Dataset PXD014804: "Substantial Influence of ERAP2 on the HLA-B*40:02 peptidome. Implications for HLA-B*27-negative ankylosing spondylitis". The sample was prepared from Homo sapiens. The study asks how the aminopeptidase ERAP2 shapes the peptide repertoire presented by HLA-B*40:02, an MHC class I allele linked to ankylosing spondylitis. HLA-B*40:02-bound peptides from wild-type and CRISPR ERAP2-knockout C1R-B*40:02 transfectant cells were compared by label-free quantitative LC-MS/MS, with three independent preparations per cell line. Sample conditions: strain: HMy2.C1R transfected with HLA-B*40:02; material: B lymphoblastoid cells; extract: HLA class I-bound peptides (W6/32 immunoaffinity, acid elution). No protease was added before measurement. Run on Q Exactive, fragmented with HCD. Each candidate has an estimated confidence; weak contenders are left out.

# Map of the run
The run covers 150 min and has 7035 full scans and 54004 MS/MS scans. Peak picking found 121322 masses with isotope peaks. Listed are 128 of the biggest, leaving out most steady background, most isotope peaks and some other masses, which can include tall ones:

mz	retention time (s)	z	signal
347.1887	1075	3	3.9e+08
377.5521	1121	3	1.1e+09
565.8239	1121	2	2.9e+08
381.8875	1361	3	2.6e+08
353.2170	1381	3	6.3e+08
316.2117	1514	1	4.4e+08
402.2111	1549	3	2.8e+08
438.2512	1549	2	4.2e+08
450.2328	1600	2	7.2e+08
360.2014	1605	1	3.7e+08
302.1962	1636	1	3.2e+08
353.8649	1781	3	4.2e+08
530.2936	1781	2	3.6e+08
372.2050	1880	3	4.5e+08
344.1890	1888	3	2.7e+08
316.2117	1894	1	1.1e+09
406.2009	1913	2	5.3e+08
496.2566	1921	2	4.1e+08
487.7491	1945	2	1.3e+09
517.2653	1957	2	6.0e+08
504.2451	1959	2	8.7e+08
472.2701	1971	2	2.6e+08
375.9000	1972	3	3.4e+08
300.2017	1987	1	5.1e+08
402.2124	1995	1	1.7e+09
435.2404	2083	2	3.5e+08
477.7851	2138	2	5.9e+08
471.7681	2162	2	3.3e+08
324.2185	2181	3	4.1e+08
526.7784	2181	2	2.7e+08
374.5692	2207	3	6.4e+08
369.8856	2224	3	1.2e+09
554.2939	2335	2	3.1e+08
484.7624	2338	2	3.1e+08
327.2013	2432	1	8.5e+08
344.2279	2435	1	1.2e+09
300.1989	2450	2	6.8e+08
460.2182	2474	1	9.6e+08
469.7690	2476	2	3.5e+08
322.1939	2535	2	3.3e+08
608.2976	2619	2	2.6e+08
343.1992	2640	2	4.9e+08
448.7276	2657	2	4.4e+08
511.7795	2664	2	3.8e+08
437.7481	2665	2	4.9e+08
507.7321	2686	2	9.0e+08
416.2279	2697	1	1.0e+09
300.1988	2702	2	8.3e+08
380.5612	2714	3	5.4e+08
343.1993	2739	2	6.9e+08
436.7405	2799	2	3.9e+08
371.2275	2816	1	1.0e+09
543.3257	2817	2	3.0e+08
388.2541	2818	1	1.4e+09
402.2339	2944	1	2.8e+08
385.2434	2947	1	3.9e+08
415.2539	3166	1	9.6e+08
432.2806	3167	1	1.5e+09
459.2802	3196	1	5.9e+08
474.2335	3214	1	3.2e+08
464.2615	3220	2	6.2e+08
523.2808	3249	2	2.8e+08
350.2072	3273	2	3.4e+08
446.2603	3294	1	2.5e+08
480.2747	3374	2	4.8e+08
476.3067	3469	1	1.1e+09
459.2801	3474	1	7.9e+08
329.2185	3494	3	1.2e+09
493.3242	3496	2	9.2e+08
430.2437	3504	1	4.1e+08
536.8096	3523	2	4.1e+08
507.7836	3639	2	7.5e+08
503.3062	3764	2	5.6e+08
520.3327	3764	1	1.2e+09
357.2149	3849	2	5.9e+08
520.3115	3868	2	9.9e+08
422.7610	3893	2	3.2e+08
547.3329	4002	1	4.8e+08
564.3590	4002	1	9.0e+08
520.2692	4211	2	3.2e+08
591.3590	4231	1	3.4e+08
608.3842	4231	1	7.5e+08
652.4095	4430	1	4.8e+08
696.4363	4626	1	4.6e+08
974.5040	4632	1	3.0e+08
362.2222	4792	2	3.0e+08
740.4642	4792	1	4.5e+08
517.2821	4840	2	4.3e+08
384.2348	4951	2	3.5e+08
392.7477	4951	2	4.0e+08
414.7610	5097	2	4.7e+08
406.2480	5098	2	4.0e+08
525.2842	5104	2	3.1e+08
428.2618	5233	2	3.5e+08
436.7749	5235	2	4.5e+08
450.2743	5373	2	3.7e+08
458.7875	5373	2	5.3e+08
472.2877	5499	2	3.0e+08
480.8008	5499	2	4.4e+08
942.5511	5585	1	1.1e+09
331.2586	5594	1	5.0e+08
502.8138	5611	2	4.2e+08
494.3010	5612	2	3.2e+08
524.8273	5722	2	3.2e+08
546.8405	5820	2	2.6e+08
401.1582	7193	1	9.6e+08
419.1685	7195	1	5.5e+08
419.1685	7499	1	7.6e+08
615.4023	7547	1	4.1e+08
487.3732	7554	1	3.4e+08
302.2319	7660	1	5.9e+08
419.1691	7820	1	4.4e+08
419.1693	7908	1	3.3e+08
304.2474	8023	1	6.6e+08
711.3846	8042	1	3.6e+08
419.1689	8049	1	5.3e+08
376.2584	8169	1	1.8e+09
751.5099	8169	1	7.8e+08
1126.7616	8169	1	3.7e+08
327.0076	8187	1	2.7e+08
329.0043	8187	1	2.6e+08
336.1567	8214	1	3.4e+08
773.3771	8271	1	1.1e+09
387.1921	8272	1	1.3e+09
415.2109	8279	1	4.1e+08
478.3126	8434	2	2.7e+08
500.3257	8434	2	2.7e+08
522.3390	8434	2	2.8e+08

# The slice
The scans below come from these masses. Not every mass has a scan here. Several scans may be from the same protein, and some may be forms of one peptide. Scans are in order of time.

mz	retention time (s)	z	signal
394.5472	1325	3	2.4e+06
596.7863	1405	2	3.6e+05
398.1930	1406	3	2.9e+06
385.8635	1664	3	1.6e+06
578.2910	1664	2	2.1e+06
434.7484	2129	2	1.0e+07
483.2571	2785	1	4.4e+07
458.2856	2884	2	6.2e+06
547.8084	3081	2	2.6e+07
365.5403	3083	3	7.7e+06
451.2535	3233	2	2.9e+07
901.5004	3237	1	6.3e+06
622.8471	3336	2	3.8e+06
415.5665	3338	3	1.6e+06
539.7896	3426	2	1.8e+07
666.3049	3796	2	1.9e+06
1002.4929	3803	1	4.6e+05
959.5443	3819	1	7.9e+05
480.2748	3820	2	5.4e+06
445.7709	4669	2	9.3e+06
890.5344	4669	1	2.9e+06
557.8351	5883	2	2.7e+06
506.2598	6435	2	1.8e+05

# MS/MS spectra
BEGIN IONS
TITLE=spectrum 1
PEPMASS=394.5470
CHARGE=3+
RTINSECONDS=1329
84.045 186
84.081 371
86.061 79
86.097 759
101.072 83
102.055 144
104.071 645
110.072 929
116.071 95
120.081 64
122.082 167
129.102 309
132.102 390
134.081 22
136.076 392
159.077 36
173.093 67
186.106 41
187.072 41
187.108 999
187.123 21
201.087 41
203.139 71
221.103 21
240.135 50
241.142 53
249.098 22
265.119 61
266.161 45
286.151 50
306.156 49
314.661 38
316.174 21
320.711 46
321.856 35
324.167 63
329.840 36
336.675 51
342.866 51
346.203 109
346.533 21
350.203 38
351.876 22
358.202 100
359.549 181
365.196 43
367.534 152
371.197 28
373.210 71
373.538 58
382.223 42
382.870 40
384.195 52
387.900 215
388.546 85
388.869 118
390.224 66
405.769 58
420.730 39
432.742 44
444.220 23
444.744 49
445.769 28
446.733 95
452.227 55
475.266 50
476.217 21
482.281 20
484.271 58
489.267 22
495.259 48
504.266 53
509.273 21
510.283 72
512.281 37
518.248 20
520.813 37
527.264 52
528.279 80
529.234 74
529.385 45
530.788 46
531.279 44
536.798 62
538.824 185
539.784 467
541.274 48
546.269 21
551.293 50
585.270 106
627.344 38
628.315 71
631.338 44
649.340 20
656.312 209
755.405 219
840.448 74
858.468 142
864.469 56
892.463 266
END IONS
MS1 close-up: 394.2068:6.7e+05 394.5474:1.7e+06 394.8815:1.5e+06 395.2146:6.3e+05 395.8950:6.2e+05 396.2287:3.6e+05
Assigned peaks: -
Interpretation: not identified

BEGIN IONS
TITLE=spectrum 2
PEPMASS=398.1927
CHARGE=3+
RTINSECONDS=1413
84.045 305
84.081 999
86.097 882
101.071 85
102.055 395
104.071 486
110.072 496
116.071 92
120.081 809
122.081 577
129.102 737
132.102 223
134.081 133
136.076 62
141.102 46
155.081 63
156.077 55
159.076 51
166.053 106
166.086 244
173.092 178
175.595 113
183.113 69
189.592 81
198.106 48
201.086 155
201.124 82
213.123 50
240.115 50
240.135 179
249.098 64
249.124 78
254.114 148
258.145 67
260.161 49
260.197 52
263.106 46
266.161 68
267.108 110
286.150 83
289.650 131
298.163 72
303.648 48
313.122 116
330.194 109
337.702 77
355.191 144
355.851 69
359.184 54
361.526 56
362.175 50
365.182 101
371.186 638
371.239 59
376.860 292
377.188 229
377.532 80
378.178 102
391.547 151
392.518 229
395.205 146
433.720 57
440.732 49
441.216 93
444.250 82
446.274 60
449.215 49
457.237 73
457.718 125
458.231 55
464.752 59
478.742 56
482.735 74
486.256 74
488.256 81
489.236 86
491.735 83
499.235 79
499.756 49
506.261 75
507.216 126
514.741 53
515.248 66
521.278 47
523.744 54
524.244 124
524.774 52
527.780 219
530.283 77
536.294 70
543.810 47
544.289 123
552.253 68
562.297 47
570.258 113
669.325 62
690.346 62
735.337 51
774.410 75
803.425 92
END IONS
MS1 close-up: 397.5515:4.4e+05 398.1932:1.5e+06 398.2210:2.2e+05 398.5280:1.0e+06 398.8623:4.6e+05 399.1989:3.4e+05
Assigned peaks:
84.045 immonium E-H2O
84.081 immonium K-NH3
102.055 immonium E
110.072 immonium H
120.081 immonium F
166.086 y1
189.592 b3-NH3^2+
198.106 b3^2+
240.135 b2-H2O
249.124 y2-CH4SO
254.114 b4-NH3^2+
258.145 b2
303.648 b5-NH3^2+
313.122 y2
376.860 precursor-CH4SO^3+
377.188 b3-H2O
378.178 b3-NH3
392.518 precursor-NH3^3+
395.205 b3
440.732 b7^2+
441.216 y3
486.256 internal EVEK
506.261 y4-CH4SO
507.216 b4-NH3
524.244 b4
552.253 y4-H2O
570.258 y4
669.325 y5
735.337 b6-NH3
Interpretation: KEHEVEKM(+15.99)F, probability 0.99

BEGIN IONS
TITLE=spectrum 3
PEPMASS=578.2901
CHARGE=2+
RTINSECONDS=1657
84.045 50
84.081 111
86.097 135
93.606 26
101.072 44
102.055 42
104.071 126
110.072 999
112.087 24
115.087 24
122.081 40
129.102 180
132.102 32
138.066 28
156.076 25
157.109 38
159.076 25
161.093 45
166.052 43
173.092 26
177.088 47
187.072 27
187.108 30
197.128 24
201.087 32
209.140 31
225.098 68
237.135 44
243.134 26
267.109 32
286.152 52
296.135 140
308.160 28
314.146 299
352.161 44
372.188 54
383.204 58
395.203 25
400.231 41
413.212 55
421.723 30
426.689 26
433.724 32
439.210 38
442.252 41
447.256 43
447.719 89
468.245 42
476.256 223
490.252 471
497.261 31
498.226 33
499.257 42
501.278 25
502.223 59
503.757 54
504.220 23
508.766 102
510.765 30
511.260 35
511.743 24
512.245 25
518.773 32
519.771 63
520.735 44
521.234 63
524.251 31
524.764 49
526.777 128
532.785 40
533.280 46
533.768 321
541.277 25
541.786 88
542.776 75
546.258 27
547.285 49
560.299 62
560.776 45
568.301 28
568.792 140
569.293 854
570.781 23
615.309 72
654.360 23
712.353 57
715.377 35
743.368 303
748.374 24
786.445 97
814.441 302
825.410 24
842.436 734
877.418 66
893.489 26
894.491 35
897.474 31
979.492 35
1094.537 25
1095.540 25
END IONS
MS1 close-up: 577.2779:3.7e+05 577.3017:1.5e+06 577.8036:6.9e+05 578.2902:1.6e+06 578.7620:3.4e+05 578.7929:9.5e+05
Assigned peaks:
84.045 immonium E-H2O
86.097 immonium L/I
101.072 immonium Q
102.055 immonium E
110.072 immonium H
112.087 immonium R-NH3
159.076 y2-H2O
177.088 y2
209.140 internal VH-CO
225.098 internal HS
237.135 internal VH
243.134 internal EL
286.152 b2
296.135 y3-H2O
308.160 b5^2+
314.146 y3
372.188 b6^2+
383.204 y7-H2O^2+
395.203 y4-H2O
413.212 y4
421.723 b7^2+
490.252 b8^2+
502.223 b4
524.251 y5-NH3
524.764 b9-H2O^2+
533.768 b9^2+
541.277 y5
569.293 precursor-H2O^2+
615.309 b5
654.360 y6
715.377 a6
743.368 b6
814.441 a7
825.410 b7-NH3
842.436 b7
979.492 b8
Interpretation: RESELQVHSA, probability 0.99

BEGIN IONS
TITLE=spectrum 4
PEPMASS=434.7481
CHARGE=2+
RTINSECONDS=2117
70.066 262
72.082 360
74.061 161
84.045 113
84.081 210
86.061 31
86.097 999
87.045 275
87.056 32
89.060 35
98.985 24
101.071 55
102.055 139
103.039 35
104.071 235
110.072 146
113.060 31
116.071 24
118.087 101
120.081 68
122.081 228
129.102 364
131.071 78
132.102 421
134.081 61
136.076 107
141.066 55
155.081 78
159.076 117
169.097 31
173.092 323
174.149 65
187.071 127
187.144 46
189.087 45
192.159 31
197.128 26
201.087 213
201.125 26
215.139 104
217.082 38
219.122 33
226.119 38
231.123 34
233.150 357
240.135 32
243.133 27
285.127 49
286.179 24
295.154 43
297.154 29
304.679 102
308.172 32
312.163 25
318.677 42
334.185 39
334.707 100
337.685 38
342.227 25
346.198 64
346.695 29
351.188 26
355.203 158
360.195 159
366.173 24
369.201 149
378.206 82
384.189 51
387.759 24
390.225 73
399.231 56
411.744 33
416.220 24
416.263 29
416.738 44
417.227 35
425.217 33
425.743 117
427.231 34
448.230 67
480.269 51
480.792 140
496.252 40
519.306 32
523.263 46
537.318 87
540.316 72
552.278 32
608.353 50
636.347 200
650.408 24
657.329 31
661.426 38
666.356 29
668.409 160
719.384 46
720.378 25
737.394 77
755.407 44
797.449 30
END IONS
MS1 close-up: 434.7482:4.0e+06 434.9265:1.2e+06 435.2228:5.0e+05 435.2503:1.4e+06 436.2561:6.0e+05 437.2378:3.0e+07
Assigned peaks:
74.061 immonium T
84.045 immonium E-H2O
84.081 immonium K-NH3
86.097 immonium L/I
102.055 immonium E
110.072 immonium H
132.102 y1
173.092 a2
201.087 b2
215.139 y2-H2O
233.150 y2
308.172 internal HGL
318.677 b6^2+
334.707 y6^2+
360.195 b7-H2O^2+
369.201 b7^2+
390.225 y7-H2O^2+
399.231 y7^2+
425.743 precursor-H2O^2+
448.230 b4-H2O
523.263 b5
540.316 y5
608.353 a6
636.347 b6
668.409 y6
719.384 b7-H2O
737.394 b7
797.449 y7
Interpretation: AEKHGLTL, probability 0.99

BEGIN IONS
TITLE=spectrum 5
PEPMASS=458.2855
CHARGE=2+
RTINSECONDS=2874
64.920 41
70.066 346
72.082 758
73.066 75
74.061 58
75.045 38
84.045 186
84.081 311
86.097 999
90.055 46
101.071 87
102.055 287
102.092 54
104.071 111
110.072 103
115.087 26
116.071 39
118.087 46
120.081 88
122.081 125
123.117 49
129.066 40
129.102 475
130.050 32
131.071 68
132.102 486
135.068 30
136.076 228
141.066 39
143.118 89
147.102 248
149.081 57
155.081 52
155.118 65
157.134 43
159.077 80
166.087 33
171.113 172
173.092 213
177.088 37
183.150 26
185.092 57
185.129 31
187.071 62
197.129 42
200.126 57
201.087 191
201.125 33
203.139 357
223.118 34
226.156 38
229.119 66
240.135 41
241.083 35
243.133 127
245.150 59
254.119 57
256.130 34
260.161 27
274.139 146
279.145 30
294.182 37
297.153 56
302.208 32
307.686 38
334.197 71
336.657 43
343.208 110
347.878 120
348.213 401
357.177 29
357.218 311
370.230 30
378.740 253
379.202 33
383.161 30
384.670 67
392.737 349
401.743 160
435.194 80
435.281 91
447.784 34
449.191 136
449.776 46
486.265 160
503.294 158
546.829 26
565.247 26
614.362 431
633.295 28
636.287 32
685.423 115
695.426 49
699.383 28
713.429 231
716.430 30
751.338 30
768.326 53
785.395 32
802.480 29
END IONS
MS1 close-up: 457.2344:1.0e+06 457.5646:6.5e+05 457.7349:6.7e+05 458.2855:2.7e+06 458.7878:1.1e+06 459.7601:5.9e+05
Assigned peaks:
72.082 immonium V
74.061 immonium T
84.081 immonium K-NH3
86.097 immonium L/I
132.102 y1
143.118 internal VA-CO
171.113 internal VA
185.129 y2-H2O
197.129 b2-H2O
203.139 y2
302.208 y3
307.686 b5^2+
348.213 b6-H2O^2+
357.218 b6^2+
392.737 b7^2+
401.743 y7^2+
449.776 precursor-NH3^2+
486.265 b4
614.362 b5
695.426 b6-H2O
713.429 b6
802.480 y7
Interpretation: ITDRKVAL, probability 0.50 / RESLKVAL, probability 0.20 / LDRKTVAL, probability 0.10 / anything else, probability 0.20
More than one sequence is compatible with the scan.

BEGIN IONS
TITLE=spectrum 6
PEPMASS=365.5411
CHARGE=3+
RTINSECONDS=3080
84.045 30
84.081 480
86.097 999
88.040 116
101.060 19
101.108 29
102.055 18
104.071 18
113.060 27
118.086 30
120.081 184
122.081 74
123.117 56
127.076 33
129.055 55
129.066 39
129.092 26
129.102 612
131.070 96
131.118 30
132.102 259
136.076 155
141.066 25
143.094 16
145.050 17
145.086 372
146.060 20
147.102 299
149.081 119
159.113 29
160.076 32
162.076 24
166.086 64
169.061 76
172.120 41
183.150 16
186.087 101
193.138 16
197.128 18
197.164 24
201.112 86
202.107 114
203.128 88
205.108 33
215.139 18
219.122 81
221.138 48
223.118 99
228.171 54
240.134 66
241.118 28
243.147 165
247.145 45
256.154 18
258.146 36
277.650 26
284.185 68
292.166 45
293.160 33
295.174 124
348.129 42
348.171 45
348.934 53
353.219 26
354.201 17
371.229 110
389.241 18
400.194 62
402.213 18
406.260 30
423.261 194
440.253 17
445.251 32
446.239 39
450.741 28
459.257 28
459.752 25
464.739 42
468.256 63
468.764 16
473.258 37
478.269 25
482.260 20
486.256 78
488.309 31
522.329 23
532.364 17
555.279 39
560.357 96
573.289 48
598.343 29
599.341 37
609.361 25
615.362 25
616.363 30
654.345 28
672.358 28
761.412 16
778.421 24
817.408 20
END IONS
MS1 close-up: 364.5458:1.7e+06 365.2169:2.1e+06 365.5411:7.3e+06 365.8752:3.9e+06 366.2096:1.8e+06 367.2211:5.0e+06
Assigned peaks:
84.045 immonium E-H2O
84.081 immonium K-NH3
86.097 immonium L/I
88.040 immonium D
101.108 a1
102.055 immonium E
132.102 y1
136.076 immonium Y
240.134 b2-H2O
241.118 b2-NH3
258.146 b2
353.219 b3-H2O
354.201 b3-NH3
371.229 b3
423.261 y3
473.258 b8-H2O^2+
478.269 internal SVKY
482.260 b8^2+
486.256 b4
522.329 y4
555.279 b5-H2O
573.289 b5
609.361 y5
654.345 b6-H2O
672.358 b6
Interpretation: KEIDSVKYL, probability 0.99

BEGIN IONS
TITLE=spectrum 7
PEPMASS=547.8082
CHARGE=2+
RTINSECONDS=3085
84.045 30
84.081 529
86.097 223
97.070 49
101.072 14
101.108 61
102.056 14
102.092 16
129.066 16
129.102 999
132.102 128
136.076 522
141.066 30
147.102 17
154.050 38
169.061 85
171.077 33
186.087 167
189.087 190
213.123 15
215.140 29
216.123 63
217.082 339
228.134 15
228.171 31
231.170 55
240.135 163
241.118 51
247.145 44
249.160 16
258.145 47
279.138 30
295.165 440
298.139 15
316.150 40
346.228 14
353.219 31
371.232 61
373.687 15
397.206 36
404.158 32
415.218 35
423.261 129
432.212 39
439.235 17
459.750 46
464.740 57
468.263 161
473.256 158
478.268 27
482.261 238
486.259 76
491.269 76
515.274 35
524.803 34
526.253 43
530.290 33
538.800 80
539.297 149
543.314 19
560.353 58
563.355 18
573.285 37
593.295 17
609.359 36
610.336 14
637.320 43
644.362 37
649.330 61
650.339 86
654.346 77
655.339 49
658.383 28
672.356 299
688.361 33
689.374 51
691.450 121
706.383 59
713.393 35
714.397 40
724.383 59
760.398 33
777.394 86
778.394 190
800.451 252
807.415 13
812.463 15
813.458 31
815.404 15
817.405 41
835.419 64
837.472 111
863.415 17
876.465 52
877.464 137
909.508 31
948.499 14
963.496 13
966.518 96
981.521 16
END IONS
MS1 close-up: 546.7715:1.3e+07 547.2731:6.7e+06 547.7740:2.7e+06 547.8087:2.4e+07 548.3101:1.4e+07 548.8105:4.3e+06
The same neutral mass as scan 6, at another charge and at about the same time. The peaks in common include scan 6's b3, b4, b5, b6, b8^2+, y1, y3 and y5.
Assigned peaks:
84.045 immonium E-H2O
84.081 immonium K-NH3
86.097 immonium L/I
101.108 a1
102.056 immonium E
132.102 y1
136.076 immonium Y
228.171 internal VK
240.135 b2-H2O
241.118 b2-NH3
258.145 b2
295.165 y2
298.139 internal IDS-H2O
316.150 internal IDS
353.219 b3-H2O
371.232 b3
415.218 internal IDSV
423.261 y3
473.256 b8-H2O^2+
478.268 internal SVKY
482.261 b8^2+
486.259 b4
538.800 precursor-H2O^2+
539.297 precursor-NH3^2+
573.285 b5
609.359 y5
644.362 a6
654.346 b6-H2O
672.356 b6
706.383 y6-H2O
724.383 y6
800.451 b7
837.472 y7
948.499 y8-H2O
966.518 y8
Interpretation: KEIDSVKYL, probability 0.99

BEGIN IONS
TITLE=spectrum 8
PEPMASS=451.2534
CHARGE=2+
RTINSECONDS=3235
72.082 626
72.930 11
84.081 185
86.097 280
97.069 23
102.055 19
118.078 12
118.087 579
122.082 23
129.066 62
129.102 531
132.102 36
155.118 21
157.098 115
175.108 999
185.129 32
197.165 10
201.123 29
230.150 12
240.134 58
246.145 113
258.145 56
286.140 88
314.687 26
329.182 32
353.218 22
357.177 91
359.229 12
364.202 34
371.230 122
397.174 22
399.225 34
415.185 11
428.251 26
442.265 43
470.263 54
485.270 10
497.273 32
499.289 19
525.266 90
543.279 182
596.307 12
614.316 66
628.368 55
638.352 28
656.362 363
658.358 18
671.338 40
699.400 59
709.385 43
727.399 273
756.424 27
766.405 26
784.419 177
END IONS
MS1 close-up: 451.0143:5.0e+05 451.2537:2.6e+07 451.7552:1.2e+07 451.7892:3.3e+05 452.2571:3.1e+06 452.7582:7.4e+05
Assigned peaks:
72.082 immonium V
84.081 immonium K-NH3
86.097 immonium L/I
102.055 immonium E
118.087 y1
129.066 internal AG
157.098 y2-H2O
175.108 y2
185.129 internal IA
230.150 a2
240.134 b2-H2O
246.145 y3
258.145 b2
286.140 internal IGD
353.218 b3-H2O
357.177 internal GDIA
359.229 y4
364.202 b7^2+
371.230 b3
399.225 internal IGDI
415.185 internal EIGD
428.251 b4
525.266 b5-H2O
543.279 b5
628.368 a6
638.352 b6-H2O
656.362 b6
699.400 a7
709.385 b7-H2O
727.399 b7
756.424 a8
766.405 b8-H2O
784.419 b8
Interpretation: KEIGDIAGV, probability 0.99

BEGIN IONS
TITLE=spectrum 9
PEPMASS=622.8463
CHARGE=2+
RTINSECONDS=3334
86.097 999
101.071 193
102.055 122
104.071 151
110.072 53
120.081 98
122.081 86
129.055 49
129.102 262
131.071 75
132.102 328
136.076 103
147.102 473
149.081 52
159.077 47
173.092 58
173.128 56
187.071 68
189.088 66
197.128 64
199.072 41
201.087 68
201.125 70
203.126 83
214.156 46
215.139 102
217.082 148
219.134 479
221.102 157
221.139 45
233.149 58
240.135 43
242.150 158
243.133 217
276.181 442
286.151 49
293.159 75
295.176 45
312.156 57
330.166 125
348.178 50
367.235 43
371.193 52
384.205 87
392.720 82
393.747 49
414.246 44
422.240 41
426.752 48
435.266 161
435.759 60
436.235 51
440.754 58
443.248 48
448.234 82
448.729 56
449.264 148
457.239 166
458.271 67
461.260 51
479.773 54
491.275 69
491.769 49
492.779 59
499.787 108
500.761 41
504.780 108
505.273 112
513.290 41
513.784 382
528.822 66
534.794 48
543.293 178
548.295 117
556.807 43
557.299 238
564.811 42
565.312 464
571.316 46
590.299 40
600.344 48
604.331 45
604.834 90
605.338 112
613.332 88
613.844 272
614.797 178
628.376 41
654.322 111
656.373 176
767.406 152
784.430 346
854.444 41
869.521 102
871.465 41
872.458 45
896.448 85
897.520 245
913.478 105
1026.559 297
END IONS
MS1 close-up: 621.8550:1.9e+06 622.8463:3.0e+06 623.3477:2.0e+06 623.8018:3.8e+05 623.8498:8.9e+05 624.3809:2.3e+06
Assigned peaks:
86.097 immonium L/I
101.071 immonium Q
102.055 immonium E
132.102 y1
189.088 internal ES-CO
199.072 internal ES-H2O
201.125 y2-H2O
214.156 internal IQ-CO
215.139 internal EI-CO
217.082 internal ES
219.134 y2
242.150 internal IQ
243.133 internal EI
286.151 b2
330.166 y3-H2O
348.178 y3
371.193 internal EIQ
384.205 b6-NH3^2+
392.720 b6^2+
414.246 b3
443.248 y4-H2O
449.264 b7^2+
461.260 y4
504.780 b8-H2O^2+
505.273 b8-NH3^2+
513.784 b8^2+
543.293 b4
548.295 b9-H2O^2+
557.299 b9^2+
613.844 precursor-H2O^2+
628.376 a5
656.373 b5
767.406 b6-NH3
784.430 b6
869.521 a7
897.520 b7
1026.559 b8
Interpretation: REKEIQLESL, probability 0.99

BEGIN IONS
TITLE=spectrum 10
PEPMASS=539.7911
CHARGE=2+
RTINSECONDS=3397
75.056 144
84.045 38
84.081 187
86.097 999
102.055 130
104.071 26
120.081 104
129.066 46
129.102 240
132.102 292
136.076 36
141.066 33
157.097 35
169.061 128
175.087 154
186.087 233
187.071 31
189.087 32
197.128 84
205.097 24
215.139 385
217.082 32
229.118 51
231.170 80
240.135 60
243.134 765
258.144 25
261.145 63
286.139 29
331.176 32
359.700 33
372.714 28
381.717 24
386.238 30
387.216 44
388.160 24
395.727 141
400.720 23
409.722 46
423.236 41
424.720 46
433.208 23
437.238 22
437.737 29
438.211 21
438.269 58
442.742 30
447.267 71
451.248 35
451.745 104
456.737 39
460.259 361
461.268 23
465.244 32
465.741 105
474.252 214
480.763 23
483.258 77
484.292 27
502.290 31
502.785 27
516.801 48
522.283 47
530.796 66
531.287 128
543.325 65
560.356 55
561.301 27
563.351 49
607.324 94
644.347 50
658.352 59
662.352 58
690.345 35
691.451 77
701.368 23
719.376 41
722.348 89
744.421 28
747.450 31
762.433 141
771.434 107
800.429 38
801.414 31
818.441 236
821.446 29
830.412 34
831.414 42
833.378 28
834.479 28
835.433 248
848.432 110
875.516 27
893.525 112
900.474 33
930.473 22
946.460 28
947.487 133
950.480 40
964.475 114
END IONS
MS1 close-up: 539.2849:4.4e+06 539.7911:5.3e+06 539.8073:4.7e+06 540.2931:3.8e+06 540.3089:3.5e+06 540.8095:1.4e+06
Assigned peaks:
84.045 immonium E-H2O
84.081 immonium K-NH3
86.097 immonium L/I
102.055 immonium E
120.081 immonium F
132.102 y1
240.135 b2-H2O
243.134 y2-H2O
258.144 b2
261.145 y2
286.139 internal EGV
386.238 b3
400.720 b7-H2O^2+
409.722 b7^2+
433.208 internal FEGV
465.244 b8-H2O^2+
474.252 b8^2+
530.796 precursor-H2O^2+
531.287 precursor-NH3^2+
644.347 b5-H2O
662.352 b5
701.368 b6-H2O
719.376 b6
800.429 b7-H2O
801.414 b7-NH3
818.441 b7
821.446 y7
930.473 b8-NH3
947.487 b8
950.480 y8
Interpretation: KEKFEGVEL, probability 0.99

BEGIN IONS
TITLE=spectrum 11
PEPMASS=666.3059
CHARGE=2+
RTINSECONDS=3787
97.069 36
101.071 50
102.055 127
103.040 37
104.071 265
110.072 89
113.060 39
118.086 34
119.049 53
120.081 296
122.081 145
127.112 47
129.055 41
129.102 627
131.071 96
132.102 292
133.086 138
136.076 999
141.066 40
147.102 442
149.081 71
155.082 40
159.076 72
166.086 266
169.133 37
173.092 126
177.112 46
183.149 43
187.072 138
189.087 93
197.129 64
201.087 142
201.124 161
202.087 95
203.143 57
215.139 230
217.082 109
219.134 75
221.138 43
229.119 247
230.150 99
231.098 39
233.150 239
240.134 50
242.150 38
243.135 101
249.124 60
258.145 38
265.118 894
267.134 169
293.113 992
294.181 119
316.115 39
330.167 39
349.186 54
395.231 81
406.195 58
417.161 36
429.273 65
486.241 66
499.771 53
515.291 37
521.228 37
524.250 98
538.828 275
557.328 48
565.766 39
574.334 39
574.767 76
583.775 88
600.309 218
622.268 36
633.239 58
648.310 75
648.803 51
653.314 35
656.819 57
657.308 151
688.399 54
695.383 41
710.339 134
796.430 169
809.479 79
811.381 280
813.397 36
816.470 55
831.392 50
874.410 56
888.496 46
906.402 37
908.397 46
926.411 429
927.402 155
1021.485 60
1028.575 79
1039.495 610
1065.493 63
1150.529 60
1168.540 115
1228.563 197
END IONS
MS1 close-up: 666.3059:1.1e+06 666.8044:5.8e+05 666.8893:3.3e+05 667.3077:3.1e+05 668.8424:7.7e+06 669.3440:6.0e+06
Assigned peaks:
102.055 immonium E
120.081 immonium F
136.076 immonium Y
141.066 internal TG-H2O
159.076 internal TG
166.086 y1
187.072 internal GE
189.087 internal DT-CO
201.124 internal ID-CO
215.139 internal EI-CO
217.082 internal DT
229.119 internal ID
230.150 internal TK
231.098 internal ET
243.135 internal EI
265.118 a2
293.113 b2
294.181 y2
316.115 internal GEE
330.167 internal IDT
395.231 y3
406.195 b3
417.161 internal TGEE
521.228 b4
574.767 b10-H2O^2+
622.268 b5
653.314 y5
657.308 precursor-H2O^2+
710.339 y6
811.381 y7
908.397 y8-H2O
926.411 y8
1021.485 y9-H2O
1039.495 y9
1150.529 y10-H2O
1168.540 y10
Interpretation: YEIDTGEETKF, probability 0.99

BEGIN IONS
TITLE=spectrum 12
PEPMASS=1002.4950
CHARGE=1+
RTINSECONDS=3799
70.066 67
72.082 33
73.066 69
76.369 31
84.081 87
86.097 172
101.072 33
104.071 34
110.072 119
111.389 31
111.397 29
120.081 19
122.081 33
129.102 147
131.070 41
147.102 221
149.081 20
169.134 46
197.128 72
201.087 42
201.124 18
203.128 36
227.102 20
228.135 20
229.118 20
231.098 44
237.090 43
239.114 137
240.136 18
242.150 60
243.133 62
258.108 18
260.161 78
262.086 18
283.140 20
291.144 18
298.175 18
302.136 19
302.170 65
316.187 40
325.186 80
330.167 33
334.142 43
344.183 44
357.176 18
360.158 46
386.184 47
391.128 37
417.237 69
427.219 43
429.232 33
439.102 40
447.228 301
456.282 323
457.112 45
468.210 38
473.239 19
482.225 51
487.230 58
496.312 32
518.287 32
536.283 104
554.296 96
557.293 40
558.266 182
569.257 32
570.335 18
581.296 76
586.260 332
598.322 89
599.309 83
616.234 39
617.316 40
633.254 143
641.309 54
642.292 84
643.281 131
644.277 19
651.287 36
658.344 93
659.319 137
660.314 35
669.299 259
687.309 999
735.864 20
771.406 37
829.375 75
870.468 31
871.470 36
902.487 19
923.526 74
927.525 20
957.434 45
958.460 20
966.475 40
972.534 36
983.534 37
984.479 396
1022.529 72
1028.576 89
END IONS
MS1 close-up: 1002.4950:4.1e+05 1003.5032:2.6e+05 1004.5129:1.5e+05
Assigned peaks:
70.066 immonium P
86.097 immonium L/I
110.072 immonium H
120.081 immonium F
201.087 b2
201.124 y2-H2O
298.175 y3-H2O
302.136 b3
316.187 y3
386.184 internal TFH
417.237 y4
487.230 internal TFHT
536.283 y5-H2O
554.296 y5
558.266 a5
586.260 b5
659.319 a6
669.299 b6-H2O
687.309 b6
984.479 precursor-H2O
Interpretation: AETFHTPSL, probability 0.90

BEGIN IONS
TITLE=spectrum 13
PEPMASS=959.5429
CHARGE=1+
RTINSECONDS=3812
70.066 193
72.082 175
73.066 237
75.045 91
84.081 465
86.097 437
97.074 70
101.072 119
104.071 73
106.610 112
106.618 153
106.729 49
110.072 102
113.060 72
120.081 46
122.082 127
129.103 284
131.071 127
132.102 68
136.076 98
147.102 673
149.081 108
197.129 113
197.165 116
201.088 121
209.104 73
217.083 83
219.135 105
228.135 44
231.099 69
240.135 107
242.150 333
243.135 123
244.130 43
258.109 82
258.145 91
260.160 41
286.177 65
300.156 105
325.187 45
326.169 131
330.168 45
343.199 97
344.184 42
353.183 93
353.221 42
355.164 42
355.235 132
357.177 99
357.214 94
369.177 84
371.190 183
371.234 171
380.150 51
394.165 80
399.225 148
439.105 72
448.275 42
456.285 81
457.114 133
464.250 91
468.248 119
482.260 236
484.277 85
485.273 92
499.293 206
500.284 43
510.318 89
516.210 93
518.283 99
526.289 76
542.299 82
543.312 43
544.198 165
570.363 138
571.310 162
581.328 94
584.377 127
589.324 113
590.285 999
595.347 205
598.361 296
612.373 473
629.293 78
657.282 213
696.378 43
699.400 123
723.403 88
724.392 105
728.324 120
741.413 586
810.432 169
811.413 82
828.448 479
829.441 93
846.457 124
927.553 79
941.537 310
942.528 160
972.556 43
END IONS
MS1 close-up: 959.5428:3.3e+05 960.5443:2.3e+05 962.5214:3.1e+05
Relative to scan 9, this peptide measures about 285.14 Da lighter. Shared peaks include that scan's y1 and y2. Shifted by that mass: that scan's b4 to 258.145 (b2 here), b5 to 371.234 (b3 here), b6 to 499.293 (b4 here), b7 to 612.373 (b5 here), b8 to 741.413 (b6 here).
Assigned peaks:
84.081 immonium K-NH3
86.097 immonium L/I
101.072 immonium Q
132.102 y1
219.135 y2
258.145 b2
330.168 y3-H2O
355.235 internal IQL
371.234 b3
482.260 b4-NH3
484.277 internal EIQL
499.293 b4
571.310 y5-H2O
584.377 a5
589.324 y5
595.347 b5-NH3
612.373 b5
723.403 b6-H2O
724.392 b6-NH3
741.413 b6
810.432 b7-H2O
811.413 b7-NH3
828.448 b7
941.537 precursor-H2O
942.528 precursor-NH3
Interpretation: KEIQLESL, probability 0.99

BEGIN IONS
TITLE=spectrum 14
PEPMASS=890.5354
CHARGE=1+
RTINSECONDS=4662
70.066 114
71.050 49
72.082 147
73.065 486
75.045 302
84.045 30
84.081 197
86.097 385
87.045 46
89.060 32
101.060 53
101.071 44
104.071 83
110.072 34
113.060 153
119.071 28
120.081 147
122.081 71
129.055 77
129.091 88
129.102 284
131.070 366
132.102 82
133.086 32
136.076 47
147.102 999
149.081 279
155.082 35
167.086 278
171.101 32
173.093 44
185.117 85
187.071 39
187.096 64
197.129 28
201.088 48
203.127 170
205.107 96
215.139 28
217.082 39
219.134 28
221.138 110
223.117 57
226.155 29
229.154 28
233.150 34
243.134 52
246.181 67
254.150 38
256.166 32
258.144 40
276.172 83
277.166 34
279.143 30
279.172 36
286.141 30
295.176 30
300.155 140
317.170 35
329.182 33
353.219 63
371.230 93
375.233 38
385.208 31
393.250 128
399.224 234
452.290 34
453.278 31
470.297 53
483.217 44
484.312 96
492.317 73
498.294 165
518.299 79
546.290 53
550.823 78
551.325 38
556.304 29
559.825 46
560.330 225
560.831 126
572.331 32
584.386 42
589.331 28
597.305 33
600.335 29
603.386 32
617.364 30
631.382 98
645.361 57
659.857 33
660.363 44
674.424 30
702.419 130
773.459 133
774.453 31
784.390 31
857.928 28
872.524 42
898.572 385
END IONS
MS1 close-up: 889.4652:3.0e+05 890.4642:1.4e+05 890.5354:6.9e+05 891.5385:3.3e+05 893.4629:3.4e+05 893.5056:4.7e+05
Assigned peaks:
72.082 immonium V
84.045 immonium E-H2O
84.081 immonium K-NH3
86.097 immonium L/I
120.081 immonium F
187.071 b2
246.181 y2
300.155 b3
371.230 a4
393.250 y3
399.224 b4
470.297 a5
492.317 y4
498.294 b5
617.364 a6
645.361 b6
773.459 b7
872.524 precursor-H2O
Interpretation: GEIVVFKV, probability 0.90 / VAEVVFVK, probability 0.10
More than one sequence is compatible with the scan.

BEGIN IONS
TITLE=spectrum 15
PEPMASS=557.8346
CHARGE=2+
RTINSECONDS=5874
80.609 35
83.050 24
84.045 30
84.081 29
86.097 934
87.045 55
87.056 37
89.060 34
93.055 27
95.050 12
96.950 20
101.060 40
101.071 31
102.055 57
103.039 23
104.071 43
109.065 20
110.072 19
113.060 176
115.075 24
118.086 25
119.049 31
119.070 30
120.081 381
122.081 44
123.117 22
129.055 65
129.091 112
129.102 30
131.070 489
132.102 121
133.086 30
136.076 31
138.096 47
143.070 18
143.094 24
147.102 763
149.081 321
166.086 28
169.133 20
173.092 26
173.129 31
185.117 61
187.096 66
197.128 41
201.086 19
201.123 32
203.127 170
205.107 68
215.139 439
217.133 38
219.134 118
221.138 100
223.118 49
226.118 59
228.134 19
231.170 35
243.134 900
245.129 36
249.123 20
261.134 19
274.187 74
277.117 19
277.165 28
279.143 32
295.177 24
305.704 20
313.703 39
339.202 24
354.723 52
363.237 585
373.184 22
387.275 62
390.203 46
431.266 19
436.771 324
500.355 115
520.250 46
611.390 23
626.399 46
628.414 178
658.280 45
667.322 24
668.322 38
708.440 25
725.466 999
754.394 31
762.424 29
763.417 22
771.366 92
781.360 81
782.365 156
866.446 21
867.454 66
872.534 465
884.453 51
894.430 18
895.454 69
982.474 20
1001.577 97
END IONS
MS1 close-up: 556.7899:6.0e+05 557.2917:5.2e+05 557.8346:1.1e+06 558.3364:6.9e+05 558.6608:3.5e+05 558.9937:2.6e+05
Assigned peaks:
84.045 immonium E-H2O
86.097 immonium L/I
101.071 immonium Q
102.055 immonium E
118.086 y1
120.081 immonium F
215.139 a2
217.133 internal FP-CO
226.118 internal PQ
243.134 b2
245.129 internal FP
249.123 internal EF-CO
274.187 y2
277.117 internal EF
339.202 internal PQL
354.723 y6-NH3^2+
363.237 y6^2+
373.184 internal FPQ
387.275 y3
390.203 b3
436.771 y7^2+
500.355 y4
611.390 y5-NH3
628.414 y5
708.440 y6-NH3
725.466 y6
872.534 y7
1001.577 y8
Interpretation: LEFPQLIRV, probability 0.99

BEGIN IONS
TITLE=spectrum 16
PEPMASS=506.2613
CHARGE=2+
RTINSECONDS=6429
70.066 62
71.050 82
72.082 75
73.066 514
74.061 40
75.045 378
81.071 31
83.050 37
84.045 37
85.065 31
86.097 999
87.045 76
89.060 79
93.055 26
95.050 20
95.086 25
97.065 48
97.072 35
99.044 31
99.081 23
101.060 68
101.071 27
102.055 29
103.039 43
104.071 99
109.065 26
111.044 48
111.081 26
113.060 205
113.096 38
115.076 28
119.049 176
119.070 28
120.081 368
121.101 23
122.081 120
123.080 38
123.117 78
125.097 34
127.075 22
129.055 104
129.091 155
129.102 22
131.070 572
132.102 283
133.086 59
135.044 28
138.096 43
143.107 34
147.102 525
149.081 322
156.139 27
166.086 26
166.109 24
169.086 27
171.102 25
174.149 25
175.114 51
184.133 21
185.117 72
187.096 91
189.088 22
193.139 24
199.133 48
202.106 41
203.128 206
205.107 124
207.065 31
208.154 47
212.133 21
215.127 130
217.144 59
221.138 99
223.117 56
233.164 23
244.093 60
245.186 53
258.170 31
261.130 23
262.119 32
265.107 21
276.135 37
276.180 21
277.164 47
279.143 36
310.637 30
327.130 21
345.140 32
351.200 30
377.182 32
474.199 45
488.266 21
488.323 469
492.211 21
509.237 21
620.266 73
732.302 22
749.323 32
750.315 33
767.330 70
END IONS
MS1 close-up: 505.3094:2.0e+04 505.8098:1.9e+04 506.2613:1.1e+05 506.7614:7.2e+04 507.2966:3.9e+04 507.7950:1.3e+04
Assigned peaks:
74.061 immonium T
84.045 immonium E-H2O
86.097 immonium L/I
101.071 immonium Q
102.055 immonium E
120.081 immonium F
132.102 y1
244.093 b2
245.186 y2
327.130 b3-H2O
345.140 b3
377.182 internal TFQ
474.199 b4-H2O
492.211 b4
620.266 b5
749.323 b6-H2O
750.315 b6-NH3
767.330 b6
Interpretation: NETFQFIL, probability 0.85 / anything else, probability 0.15

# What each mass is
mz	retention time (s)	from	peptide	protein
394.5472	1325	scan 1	unknown	-
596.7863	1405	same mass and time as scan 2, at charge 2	KEHEVEKM(+15.99)F	VPS33A
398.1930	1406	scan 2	KEHEVEKM(+15.99)F	VPS33A
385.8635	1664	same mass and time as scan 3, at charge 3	RESELQVHSA	CEP85
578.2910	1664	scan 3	RESELQVHSA	CEP85
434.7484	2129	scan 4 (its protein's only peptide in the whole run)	AEKHGLTL	EDC3 (rests on one peptide)
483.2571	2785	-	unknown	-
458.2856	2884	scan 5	ITDRKVAL (only a guess)	-
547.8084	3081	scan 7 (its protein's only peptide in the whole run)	KEIDSVKYL	RAC2 (rests on one peptide)
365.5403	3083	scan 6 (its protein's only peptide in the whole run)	KEIDSVKYL	RAC2 (rests on one peptide)
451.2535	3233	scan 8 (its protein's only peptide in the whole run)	KEIGDIAGV	GTF2B (rests on one peptide)
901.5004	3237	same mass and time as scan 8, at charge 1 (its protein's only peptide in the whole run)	KEIGDIAGV	GTF2B (rests on one peptide)
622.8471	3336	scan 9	REKEIQLESL	CEP85
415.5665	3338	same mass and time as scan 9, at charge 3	REKEIQLESL	CEP85
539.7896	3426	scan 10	KEKFEGVEL	USP14
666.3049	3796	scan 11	YEIDTGEETKF	HSPA14
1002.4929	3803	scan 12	AETFHTPSL	TOX4
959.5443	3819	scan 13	KEIQLESL	CEP85
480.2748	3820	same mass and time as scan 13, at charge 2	KEIQLESL	CEP85
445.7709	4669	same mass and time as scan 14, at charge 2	GEIVVFKV	SEC11C
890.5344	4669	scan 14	GEIVVFKV	SEC11C
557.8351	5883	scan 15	LEFPQLIRV	NR2C2AP
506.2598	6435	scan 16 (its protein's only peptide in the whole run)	NETFQFIL	UNC13C (rests on one peptide)

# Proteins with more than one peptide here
- Scans 3, 9 and 13: 3 peptides of Centrosomal protein of 85 kDa (CEP85, Q6P2H3). These scans cover residues 359-368 and 528-537 of its 762 residues.